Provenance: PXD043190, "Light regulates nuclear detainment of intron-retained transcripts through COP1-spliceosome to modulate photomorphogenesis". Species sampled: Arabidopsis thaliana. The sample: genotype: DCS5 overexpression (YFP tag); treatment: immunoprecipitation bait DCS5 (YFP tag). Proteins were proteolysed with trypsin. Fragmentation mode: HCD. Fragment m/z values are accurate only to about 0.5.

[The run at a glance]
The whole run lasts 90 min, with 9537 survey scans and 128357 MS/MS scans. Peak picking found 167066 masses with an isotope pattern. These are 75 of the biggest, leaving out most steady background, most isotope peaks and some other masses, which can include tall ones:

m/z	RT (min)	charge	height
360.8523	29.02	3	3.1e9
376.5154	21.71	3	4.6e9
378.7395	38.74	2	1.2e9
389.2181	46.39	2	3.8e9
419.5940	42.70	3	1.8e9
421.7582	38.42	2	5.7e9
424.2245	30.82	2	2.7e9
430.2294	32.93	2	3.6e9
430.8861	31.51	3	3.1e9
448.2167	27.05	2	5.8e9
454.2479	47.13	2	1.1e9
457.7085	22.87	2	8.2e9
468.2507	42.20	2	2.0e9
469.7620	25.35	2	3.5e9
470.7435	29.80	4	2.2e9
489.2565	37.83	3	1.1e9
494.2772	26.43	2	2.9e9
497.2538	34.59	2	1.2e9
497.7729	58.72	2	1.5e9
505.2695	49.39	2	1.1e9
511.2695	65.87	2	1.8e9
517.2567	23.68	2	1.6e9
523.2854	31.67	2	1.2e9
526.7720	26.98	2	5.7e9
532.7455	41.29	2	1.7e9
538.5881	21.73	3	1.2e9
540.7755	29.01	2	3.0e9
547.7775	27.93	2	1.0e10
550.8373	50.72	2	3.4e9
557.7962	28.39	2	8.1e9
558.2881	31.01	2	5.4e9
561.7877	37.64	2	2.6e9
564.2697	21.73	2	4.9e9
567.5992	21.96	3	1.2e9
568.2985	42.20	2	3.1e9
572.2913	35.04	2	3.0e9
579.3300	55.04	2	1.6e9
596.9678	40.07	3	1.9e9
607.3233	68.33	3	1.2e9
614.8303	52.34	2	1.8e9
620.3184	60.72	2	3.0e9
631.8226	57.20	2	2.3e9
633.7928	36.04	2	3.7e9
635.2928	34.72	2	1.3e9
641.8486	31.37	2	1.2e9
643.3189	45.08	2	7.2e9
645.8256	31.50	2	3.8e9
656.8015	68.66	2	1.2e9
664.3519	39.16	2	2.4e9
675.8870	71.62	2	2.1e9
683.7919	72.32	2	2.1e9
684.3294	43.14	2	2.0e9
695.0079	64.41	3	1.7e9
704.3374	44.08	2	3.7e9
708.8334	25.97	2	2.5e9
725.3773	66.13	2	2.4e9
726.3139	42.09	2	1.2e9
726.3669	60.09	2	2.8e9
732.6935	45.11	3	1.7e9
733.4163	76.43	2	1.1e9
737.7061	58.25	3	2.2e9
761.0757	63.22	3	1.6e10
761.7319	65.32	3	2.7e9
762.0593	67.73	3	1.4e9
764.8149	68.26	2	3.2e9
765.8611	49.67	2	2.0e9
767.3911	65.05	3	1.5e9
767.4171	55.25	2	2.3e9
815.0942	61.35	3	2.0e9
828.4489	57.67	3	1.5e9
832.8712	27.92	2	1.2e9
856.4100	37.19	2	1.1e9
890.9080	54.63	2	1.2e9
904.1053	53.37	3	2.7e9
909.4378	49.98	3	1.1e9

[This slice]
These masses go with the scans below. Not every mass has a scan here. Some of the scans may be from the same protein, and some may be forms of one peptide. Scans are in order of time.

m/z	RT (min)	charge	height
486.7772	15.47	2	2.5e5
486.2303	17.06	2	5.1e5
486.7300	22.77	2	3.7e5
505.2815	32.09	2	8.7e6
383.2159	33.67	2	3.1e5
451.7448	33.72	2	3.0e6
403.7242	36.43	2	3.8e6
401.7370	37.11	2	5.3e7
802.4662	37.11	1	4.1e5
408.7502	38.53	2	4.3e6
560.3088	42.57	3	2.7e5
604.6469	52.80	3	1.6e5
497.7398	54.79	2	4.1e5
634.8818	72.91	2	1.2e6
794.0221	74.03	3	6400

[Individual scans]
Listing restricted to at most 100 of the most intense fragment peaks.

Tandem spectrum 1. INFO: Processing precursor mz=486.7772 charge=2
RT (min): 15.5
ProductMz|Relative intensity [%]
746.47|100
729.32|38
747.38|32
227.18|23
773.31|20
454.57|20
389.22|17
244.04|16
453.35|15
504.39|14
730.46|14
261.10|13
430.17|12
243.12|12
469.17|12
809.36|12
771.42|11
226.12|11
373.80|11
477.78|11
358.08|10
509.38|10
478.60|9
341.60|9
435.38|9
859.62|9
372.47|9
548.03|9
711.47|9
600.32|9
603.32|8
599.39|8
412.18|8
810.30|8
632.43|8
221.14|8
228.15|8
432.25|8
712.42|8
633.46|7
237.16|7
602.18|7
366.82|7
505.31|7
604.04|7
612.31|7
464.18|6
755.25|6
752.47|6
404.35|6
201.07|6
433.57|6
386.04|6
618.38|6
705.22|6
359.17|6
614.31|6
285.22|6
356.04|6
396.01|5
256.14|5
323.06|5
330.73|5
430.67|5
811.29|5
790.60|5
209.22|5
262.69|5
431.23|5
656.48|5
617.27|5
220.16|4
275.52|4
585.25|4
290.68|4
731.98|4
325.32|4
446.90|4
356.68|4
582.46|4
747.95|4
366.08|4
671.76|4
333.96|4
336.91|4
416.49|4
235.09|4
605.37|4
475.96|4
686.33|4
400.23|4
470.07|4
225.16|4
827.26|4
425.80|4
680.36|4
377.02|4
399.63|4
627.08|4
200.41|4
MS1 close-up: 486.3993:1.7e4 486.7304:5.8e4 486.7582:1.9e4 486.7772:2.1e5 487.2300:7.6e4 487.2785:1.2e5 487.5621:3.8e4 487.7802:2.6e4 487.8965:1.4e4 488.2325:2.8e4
Likeliest peptide: LINQDKNK [secure, 99%]
From: Large ribosomal subunit protein uL18z (RPL5A, Q8LBI1) (or a close relative)
Assigned peaks: 209.22 = b2-18 | 227.18 = b2 | 243.12 = y2-18 | 261.10 = y2 | 373.80 = y6^2+ | 389.22 = y3 | 469.17 = b4 | 470.07 = b4 isotope | 477.78 = p-18^2+ | 504.39 = y4 | 614.31 = y5-18 | 632.43 = y5 | 729.32 = y6-17 | 730.46 = y6-17 isotope | 746.47 = y6 | 747.38 = y6 isotope | 809.36 = b7-17 | 859.62 = y7

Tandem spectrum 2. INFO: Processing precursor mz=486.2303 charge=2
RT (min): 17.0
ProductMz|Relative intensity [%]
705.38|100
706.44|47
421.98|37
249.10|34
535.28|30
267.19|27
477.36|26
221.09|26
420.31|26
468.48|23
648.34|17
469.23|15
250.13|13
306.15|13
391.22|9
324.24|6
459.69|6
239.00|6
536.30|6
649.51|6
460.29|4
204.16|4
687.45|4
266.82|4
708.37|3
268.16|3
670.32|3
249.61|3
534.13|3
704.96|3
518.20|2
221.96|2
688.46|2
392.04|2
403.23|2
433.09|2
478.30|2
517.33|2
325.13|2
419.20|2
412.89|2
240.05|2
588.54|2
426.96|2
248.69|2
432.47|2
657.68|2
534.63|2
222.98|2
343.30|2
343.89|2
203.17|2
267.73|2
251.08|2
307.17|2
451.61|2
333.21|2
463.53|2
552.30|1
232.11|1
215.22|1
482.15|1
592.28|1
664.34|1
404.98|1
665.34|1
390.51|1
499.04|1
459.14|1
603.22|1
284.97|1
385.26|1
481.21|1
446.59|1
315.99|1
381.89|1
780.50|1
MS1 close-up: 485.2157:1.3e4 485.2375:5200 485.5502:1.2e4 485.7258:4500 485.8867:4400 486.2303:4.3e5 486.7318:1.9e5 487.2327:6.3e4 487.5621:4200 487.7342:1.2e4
Likeliest peptide: EHGIDSTGR [secure, 99%]
From: Tubulin beta-5 chain (TUBB5, P29513) (or a close relative)
Assigned peaks: 239.00 = a2 | 249.10 = b2-18 | 267.19 = b2 | 306.15 = b3-18 | 324.24 = b3 | 420.31 = y4 | 421.98 = y8^2+ | 477.36 = p-18^2+ | 518.20 = y5-17 | 534.13 = b5-18 | 535.28 = y5 | 536.30 = y5 isotope | 648.34 = y6 | 649.51 = y6 isotope | 687.45 = y7-18 | 705.38 = y7 | 706.44 = y7 isotope

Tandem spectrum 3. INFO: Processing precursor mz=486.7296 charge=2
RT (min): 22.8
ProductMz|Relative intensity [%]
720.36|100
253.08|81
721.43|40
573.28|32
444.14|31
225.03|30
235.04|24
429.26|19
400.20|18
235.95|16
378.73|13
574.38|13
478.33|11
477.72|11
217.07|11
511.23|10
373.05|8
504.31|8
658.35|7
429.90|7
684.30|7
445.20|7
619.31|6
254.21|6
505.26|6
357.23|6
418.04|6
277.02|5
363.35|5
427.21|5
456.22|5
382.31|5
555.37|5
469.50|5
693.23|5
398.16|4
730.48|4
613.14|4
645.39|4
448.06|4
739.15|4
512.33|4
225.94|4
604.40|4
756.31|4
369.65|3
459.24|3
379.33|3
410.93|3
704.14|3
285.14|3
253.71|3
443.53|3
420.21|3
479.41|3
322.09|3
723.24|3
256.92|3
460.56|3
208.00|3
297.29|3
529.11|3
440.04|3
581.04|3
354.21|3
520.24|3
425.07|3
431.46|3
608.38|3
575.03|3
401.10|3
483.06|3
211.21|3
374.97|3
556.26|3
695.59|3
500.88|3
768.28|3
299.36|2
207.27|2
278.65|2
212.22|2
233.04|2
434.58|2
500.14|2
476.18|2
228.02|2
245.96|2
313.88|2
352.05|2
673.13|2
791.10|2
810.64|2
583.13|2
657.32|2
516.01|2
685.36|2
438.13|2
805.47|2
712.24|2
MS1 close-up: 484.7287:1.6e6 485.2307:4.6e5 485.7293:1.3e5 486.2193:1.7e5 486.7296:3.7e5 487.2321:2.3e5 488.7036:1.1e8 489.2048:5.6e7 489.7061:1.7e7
Likeliest peptide: DHFEARPT [secure, 99%]
From: Cytosolic sulfotransferase 16 (SOT16, Q9C9D0)
Assigned peaks: 217.07 = y2 | 225.03 = a2 | 235.04 = b2-18 | 253.08 = b2 | 378.73 = b6^2+ | 400.20 = b3 | 401.10 = b3 isotope | 429.26 = y7^2+ | 444.14 = y4 | 445.20 = y4 isotope | 477.72 = p-18^2+ | 511.23 = b4-18 | 512.33 = b4-18 isotope | 529.11 = b4 | 573.28 = y5 | 574.38 = y5 isotope | 720.36 = y6 | 721.43 = y6 isotope | 756.31 = b6

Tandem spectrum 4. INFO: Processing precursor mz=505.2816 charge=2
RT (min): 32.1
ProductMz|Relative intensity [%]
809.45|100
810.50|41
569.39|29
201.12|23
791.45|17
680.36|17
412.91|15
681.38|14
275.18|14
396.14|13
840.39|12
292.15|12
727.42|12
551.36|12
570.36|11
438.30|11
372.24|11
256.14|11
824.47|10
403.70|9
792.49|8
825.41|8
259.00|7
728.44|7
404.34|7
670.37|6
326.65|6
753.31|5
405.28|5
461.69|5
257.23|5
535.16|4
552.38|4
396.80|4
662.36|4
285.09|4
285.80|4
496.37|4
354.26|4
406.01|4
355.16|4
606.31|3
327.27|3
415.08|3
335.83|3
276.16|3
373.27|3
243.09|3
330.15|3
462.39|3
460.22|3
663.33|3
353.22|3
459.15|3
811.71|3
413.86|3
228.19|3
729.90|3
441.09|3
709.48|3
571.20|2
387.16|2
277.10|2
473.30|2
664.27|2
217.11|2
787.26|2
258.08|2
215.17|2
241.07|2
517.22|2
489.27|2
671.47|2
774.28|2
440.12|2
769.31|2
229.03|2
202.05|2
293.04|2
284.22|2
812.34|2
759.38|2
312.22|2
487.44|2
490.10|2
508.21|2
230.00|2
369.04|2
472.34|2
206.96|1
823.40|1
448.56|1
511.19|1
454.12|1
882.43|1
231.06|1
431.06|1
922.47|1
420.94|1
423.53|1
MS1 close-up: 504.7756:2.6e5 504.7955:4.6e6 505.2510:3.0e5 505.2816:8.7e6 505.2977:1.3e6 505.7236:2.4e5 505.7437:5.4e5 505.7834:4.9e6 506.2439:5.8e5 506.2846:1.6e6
Likeliest peptide: SIEELYKK [secure, 99%]
From: Large ribosomal subunit protein uL18z (RPL5A, Q8LBI1)
Assigned peaks: 201.12 = b2 | 275.18 = y2 | 330.15 = b3 | 438.30 = y3 | 459.15 = b4 | 551.36 = y4 | 552.38 = y4 isotope | 662.36 = y5-18 | 680.36 = y5 | 791.45 = y6-18 | 809.45 = y6 | 810.50 = y6 isotope

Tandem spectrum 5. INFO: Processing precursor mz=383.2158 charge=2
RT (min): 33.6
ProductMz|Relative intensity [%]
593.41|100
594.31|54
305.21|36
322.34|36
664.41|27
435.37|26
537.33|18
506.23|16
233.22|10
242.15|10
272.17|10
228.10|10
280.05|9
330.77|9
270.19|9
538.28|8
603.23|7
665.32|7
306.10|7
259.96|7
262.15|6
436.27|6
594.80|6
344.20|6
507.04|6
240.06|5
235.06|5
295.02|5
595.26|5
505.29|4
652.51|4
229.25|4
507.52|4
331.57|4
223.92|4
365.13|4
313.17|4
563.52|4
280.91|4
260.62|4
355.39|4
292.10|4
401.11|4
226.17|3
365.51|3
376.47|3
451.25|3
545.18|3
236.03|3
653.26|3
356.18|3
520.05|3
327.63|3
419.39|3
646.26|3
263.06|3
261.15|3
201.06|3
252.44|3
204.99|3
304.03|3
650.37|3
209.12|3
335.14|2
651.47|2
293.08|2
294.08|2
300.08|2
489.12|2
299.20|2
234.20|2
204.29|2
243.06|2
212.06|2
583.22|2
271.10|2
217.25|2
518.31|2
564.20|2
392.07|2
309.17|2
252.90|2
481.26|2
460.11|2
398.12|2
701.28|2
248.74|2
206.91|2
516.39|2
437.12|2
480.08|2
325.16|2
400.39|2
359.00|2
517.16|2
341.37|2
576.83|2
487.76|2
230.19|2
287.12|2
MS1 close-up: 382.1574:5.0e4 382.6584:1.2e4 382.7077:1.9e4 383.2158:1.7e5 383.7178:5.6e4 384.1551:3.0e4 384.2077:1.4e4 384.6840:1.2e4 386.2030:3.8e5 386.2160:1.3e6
Likeliest peptide: TASAIFR [secure, 98%]
From: Tubulin beta-5 chain (TUBB5, P29513)
Assigned peaks: 242.15 = b3-18 | 305.21 = y2-17 | 322.34 = y2 | 435.37 = y3 | 436.27 = y3 isotope | 506.23 = y4 | 507.04 = y4 isotope | 593.41 = y5 | 664.41 = y6 | 665.32 = y6 isotope

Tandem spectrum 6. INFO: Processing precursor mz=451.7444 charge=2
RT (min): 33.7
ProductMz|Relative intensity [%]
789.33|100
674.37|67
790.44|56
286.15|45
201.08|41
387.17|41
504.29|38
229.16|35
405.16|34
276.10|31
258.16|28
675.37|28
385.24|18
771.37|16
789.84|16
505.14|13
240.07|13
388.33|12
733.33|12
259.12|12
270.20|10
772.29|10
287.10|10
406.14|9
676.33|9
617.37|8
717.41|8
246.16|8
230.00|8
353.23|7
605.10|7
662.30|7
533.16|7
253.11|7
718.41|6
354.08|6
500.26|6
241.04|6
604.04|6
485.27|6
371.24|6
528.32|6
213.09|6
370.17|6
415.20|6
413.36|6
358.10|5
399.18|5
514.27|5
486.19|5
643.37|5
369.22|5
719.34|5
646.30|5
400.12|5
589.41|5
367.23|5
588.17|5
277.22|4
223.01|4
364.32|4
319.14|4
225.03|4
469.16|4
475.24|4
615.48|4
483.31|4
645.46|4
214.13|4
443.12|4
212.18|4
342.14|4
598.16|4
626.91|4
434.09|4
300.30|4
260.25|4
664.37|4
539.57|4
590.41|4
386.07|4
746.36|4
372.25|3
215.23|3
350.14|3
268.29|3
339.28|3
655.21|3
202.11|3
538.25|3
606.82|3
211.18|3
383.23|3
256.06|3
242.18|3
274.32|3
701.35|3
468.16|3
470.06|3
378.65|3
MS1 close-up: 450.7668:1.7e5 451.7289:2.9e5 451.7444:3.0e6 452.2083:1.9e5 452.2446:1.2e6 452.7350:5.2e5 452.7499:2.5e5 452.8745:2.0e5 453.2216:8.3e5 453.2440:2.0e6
Likeliest peptide: IDGLVEEK [secure, 99%]
From: Cytosolic sulfotransferase 16 (SOT16, Q9C9D0)
Assigned peaks: 201.08 = a2 | 211.18 = b2-18 | 229.16 = b2 | 258.16 = a3 or y2-18 | 276.10 = y2 | 286.15 = b3 | 387.17 = y3-18 | 388.33 = y3-18 isotope | 399.18 = b4 | 405.16 = y3 | 406.14 = y3 isotope | 504.29 = y4 | 505.14 = y4 isotope | 617.37 = y5 | 674.37 = y6 | 675.37 = y6 isotope | 771.37 = y7-18 | 772.29 = y7-18 isotope | 789.33 = y7

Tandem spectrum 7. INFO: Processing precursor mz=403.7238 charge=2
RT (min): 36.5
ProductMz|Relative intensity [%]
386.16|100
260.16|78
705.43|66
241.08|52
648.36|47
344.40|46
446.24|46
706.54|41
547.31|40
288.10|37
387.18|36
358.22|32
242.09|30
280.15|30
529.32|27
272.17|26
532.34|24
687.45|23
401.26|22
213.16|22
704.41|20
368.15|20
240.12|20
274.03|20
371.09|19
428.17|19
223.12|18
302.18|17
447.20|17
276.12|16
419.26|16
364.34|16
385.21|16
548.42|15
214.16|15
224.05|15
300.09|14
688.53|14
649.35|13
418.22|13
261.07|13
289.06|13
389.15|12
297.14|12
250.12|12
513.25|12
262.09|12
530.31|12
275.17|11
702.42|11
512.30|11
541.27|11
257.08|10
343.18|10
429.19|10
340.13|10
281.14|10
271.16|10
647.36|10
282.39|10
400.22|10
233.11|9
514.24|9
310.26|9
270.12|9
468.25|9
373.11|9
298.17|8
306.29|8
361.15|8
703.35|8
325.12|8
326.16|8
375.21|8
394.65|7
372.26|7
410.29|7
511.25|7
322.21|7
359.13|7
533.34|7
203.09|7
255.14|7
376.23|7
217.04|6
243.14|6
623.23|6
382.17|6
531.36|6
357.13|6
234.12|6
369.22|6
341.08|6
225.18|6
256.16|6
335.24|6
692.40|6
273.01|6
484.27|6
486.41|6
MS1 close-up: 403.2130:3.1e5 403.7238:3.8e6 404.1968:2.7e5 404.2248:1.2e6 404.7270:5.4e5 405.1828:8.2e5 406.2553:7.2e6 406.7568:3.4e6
Likeliest peptide: TGTTWLK [favoured, 70%]
From: Cytosolic sulfotransferase 16 (SOT16, Q9C9D0) (or a close relative), if the peptide is right
Assigned peaks: 260.16 = y2 or b3 | 343.18 = b4-18 | 361.15 = b4 | 446.24 = y3 | 447.20 = y3 isotope | 529.32 = y4-18 or b5-18 | 547.31 = y4 | 548.42 = y4 isotope | 648.36 = y5 | 649.35 = y5 isotope | 705.43 = y6

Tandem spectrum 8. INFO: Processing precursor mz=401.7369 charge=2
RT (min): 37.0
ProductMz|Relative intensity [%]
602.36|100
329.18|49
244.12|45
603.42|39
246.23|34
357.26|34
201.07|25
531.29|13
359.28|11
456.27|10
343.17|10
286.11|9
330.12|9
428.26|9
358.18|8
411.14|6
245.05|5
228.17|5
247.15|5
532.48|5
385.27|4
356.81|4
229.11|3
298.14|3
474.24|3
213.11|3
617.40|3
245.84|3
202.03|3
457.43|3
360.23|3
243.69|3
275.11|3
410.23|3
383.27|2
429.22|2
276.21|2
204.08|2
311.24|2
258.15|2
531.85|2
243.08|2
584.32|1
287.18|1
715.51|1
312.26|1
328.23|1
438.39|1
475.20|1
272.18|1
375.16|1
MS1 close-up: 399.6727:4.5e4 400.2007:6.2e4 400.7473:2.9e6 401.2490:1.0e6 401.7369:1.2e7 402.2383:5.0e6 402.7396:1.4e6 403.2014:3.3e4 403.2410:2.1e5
Likeliest peptide: SIAGDIVK [secure, 99%]
From: Large ribosomal subunit protein uL18z (RPL5A, Q8LBI1) (or a close relative)
Assigned peaks: 201.07 = b2 | 228.17 = y2-18 | 244.12 = a3 | 246.23 = y2 | 329.18 = b4 | 359.28 = y3 | 360.23 = y3 isotope | 456.27 = y4-18 | 457.43 = y4-18 isotope | 474.24 = y4 | 475.20 = y4 isotope | 531.29 = y5 | 602.36 = y6 | 603.42 = y6 isotope

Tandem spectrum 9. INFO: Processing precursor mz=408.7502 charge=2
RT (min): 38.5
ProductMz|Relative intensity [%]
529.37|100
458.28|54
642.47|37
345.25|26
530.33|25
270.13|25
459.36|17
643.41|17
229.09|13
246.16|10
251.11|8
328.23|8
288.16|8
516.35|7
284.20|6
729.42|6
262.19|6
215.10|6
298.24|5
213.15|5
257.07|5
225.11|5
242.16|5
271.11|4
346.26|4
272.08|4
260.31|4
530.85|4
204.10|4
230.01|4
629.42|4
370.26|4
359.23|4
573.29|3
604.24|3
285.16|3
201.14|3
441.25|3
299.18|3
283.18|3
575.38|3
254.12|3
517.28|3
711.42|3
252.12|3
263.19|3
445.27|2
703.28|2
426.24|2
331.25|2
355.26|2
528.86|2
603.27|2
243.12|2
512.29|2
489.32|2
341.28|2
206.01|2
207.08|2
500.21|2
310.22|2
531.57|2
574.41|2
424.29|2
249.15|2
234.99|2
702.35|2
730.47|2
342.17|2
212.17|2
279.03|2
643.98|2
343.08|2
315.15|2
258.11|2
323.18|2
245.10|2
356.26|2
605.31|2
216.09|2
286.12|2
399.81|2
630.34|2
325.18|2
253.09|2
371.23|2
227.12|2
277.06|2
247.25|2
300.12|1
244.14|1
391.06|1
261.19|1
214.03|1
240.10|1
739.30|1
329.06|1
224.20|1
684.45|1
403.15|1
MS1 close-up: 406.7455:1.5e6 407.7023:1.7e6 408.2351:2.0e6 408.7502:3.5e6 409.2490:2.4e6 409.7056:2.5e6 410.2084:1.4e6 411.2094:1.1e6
Likeliest peptide: ISASGLIR [uncertain, 60%]
Assigned peaks: 201.14 = b2 | 254.12 = b3-18 | 270.13 = y2-18 | 288.16 = y2 | 341.28 = b4-18 | 359.23 = b4 | 458.28 = y4 | 459.36 = y4 isotope | 529.37 = b6 | 530.33 = b6 isotope | 642.47 = b7 | 643.41 = b7 isotope

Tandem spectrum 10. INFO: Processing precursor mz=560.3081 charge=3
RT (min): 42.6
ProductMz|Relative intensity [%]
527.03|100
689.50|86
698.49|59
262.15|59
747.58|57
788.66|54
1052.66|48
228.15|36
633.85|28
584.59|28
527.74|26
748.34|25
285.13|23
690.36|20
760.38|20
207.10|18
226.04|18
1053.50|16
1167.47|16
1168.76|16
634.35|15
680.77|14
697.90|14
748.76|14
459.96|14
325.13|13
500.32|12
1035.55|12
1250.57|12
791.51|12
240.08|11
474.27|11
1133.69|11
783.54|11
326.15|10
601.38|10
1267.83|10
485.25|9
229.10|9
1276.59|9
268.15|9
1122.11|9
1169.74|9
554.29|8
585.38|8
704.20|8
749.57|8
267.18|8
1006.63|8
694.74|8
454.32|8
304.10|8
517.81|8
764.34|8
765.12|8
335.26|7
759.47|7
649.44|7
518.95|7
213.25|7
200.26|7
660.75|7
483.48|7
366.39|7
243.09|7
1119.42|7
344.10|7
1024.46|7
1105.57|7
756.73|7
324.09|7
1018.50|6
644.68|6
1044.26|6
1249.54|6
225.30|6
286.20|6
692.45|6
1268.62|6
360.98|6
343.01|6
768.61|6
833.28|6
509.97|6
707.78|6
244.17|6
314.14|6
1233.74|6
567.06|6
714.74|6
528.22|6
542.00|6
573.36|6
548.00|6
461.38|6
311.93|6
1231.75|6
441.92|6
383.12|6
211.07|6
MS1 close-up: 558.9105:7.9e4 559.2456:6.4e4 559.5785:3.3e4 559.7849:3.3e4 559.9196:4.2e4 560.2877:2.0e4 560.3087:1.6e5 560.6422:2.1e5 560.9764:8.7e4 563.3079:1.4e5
Likeliest peptide: NAVQVDPERPVLVDK [secure, 99%]
From: Carbamoyl phosphate synthase arginine-specific large chain, chloroplastic (CARB, Q42601)
Assigned peaks: 262.15 = y2 | 267.18 = b3-18 | 268.15 = b3-17 | 285.13 = b3 | 474.27 = y4 | 527.03 = y9^2+ | 573.36 = y5 | 584.59 = y10^2+ | 633.85 = y11^2+ | 697.90 = y12^2+ | 747.58 = y13^2+ | 1035.55 = y9-17 | 1052.66 = y9 | 1053.50 = y9 isotope | 1167.47 = y10

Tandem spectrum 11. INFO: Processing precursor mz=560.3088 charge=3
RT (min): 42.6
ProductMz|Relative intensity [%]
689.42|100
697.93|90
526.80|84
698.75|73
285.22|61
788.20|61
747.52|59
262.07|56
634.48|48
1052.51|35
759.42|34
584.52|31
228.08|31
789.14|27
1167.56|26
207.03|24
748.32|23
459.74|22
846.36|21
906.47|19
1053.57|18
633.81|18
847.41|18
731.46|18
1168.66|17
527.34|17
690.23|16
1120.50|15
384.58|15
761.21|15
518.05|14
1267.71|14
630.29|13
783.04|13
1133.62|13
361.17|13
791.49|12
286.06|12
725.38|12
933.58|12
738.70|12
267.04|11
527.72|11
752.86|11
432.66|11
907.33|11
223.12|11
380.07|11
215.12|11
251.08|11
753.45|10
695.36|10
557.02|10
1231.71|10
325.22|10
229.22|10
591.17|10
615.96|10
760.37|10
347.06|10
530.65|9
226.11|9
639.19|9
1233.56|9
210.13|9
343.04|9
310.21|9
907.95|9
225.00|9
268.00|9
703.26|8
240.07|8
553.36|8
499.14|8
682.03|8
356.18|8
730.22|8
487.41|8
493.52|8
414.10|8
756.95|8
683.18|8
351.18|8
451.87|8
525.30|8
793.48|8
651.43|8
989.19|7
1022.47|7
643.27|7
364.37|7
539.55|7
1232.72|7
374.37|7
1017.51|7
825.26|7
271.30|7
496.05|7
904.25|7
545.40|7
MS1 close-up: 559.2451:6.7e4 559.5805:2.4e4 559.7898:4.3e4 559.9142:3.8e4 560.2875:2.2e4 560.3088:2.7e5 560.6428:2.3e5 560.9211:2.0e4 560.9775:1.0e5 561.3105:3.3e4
The same precursor as scan 10 and at about the same time. Shared peaks include that scan's y2, y9, y9^2+, y10, y10^2+, y11^2+, y12^2+ and y13^2+.
Likeliest peptide: NAVQVDPERPVLVDK [secure, 99%]
From: Carbamoyl phosphate synthase arginine-specific large chain, chloroplastic (CARB, Q42601)
Assigned peaks: 262.07 = y2 | 267.04 = b3-18 | 285.22 = b3 | 361.17 = y3 | 414.10 = y7^2+ | 526.80 = y9^2+ | 584.52 = y10^2+ | 633.81 = y11^2+ | 697.93 = y12^2+ | 747.52 = y13^2+ | 783.04 = y14^2+ | 1052.51 = y9 | 1053.57 = y9 isotope | 1167.56 = y10 | 1168.66 = y10 isotope

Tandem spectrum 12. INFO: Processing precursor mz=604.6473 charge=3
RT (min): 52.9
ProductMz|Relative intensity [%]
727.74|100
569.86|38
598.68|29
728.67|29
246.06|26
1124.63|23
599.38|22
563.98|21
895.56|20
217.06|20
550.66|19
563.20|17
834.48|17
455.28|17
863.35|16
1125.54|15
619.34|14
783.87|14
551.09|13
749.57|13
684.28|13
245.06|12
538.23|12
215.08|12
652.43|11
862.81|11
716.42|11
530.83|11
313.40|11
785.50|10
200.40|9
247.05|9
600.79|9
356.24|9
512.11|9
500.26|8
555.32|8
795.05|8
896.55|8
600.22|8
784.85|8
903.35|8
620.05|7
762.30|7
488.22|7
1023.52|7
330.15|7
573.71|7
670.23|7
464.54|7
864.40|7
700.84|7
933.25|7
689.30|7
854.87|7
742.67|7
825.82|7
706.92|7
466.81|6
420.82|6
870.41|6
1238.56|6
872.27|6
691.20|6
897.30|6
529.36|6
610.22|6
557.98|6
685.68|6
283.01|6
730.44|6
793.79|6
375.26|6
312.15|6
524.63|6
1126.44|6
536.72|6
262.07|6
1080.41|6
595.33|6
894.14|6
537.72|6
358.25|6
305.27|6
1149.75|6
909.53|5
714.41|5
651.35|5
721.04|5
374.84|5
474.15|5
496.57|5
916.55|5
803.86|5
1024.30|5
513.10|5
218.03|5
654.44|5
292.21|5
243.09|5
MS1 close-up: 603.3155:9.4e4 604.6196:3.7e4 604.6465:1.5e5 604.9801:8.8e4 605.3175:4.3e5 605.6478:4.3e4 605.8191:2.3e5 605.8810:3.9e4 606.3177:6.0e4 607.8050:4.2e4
Likeliest peptide: SGTLSEITKEDLYEVK [secure, 99%]
From: Carbamoyl phosphate synthase arginine-specific large chain, chloroplastic (CARB, Q42601)
Assigned peaks: 246.06 = y2 or b3 | 375.26 = y3 | 512.11 = y8^2+ | 538.23 = y4 | 563.20 = y9^2+ | 569.86 = y15-18^3+ | 598.68 = p-18^3+ | 619.34 = y10^2+ | 651.35 = y5 | 684.28 = y11^2+ | 727.74 = y12^2+ | 783.87 = b14^2+ or y13^2+ | 834.48 = y14^2+ | 863.35 = y15^2+ | 895.56 = y7 | 896.55 = y7 isotope | 1023.52 = y8 | 1124.63 = y9 | 1125.54 = y9 isotope

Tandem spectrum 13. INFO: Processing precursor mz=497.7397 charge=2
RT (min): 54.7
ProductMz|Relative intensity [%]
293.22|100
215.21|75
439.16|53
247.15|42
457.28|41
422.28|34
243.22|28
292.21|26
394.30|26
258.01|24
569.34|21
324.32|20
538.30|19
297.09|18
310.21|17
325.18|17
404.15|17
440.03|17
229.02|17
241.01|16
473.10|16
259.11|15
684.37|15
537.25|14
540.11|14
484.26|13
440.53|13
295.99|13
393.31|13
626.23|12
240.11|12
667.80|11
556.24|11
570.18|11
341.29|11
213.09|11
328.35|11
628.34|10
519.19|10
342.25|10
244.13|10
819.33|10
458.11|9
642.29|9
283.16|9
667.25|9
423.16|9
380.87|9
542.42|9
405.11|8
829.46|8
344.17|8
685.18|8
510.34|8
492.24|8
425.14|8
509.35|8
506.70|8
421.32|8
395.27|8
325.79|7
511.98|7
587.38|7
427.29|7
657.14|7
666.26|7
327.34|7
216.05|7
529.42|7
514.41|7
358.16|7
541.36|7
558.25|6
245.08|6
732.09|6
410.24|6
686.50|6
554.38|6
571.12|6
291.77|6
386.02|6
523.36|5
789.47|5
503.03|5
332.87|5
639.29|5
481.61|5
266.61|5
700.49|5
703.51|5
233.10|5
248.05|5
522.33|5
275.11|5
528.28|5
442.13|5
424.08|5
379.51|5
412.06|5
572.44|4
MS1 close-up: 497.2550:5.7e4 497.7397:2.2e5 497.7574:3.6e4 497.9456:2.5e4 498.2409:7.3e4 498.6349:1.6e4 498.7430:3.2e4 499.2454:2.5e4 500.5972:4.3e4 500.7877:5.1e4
Likeliest peptide: ELVDVEQY [probable, 95%]
From: Carbamoyl phosphate synthase arginine-specific large chain, chloroplastic (CARB, Q42601)
Assigned peaks: 215.21 = a2 | 243.22 = b2 | 292.21 = y2-18 | 310.21 = y2 | 324.32 = b3-18 | 342.25 = b3 | 439.16 = y3 | 440.03 = y3 isotope | 457.28 = b4 | 458.11 = b4 isotope | 538.30 = y4

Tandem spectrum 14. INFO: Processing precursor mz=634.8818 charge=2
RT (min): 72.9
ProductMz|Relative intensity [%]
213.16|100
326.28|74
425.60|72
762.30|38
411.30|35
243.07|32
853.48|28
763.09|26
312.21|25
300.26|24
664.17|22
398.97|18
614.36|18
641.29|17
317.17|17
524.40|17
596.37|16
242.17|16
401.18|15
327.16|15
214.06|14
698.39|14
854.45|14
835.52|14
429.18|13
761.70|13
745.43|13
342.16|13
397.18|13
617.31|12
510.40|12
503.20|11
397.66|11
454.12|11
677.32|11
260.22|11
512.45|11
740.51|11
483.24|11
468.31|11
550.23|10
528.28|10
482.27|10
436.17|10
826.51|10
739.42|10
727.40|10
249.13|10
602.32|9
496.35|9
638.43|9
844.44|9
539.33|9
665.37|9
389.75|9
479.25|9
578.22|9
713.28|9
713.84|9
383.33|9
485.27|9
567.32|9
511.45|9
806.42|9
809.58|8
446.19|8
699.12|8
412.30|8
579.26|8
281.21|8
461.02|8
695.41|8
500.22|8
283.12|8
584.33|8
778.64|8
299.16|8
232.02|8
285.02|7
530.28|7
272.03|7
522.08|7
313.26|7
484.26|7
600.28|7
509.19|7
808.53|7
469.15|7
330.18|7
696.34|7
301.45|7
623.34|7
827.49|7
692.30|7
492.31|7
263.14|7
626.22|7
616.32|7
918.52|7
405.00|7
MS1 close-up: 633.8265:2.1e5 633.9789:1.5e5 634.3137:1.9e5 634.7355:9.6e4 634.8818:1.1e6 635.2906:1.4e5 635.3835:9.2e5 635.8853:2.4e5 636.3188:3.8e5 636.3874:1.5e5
Likeliest peptide: LVLVVGGTGGVGQL [secure, 99%]
From: NAD(P)-binding Rossmann-fold superfamily protein (ROQH, F4JSP1)
Assigned peaks: 213.16 = b2 | 242.17 = y2-18 | 260.22 = y2 | 299.16 = y3-18 | 317.17 = y3 | 326.28 = b3 | 496.35 = a5 | 524.40 = b5 | 530.28 = y6 | 614.36 = y7-17 | 638.43 = b7 | 727.40 = y9-18 | 739.42 = b8 | 745.43 = y9 | 778.64 = b9-18 | 835.52 = b10-18 | 844.44 = y10 | 853.48 = b10 | 854.45 = b10 isotope

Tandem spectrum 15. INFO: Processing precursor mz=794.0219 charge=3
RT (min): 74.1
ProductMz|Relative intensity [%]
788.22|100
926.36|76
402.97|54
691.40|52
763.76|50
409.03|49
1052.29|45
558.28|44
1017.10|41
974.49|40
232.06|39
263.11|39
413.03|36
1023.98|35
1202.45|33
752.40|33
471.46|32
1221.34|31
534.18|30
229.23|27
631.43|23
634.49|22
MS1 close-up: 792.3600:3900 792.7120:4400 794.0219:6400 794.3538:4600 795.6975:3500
Likeliest peptide: unknown

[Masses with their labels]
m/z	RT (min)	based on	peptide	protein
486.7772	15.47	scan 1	LINQDKNK	RPL5A (or a close relative)
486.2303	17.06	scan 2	EHGIDSTGR	TUBB5 (or a close relative)
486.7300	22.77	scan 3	DHFEARPT	SOT16
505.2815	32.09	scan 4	SIEELYKK	RPL5A
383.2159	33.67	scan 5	TASAIFR	TUBB5
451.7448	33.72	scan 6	IDGLVEEK	SOT16
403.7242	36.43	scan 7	TGTTWLK (uncertain)	SOT16 (or a close relative), if the peptide is right
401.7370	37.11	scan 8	SIAGDIVK	RPL5A (or a close relative)
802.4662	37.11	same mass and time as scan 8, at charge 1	SIAGDIVK	RPL5A (or a close relative)
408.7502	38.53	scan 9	ISASGLIR (uncertain)	-
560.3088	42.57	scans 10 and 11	NAVQVDPERPVLVDK	CARB
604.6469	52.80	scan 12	SGTLSEITKEDLYEVK	CARB
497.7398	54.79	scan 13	ELVDVEQY	CARB
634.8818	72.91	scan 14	LVLVVGGTGGVGQL	ROQH
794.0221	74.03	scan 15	unlabelled	-

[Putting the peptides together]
- Scans 1, 4 and 8: 3 peptides of Large ribosomal subunit protein uL18z (RPL5A, Q8LBI1). These scans cover residues 36-43, 68-75 and 234-241 of its 301 residues. 2 of the peptides could also come from a close relative.
- Scans 2 and 5: 2 peptides of Tubulin beta-5 chain (TUBB5, P29513). These scans cover residues 27-35 and 313-319 of its 449 residues. 1 of the peptides could also come from a close relative.
- Scans 3 and 6: 2 peptides of Cytosolic sulfotransferase 16 (SOT16, Q9C9D0). These scans cover residues 65-72 and 320-327 of its 338 residues. Scan 7 may belong here too.
- Scans 10, 11, 12 and 13: 3 peptides of Carbamoyl phosphate synthase arginine-specific large chain, chloroplastic (CARB, Q42601). These scans cover residues 559-566, 569-584 and 843-857 of its 1187 residues.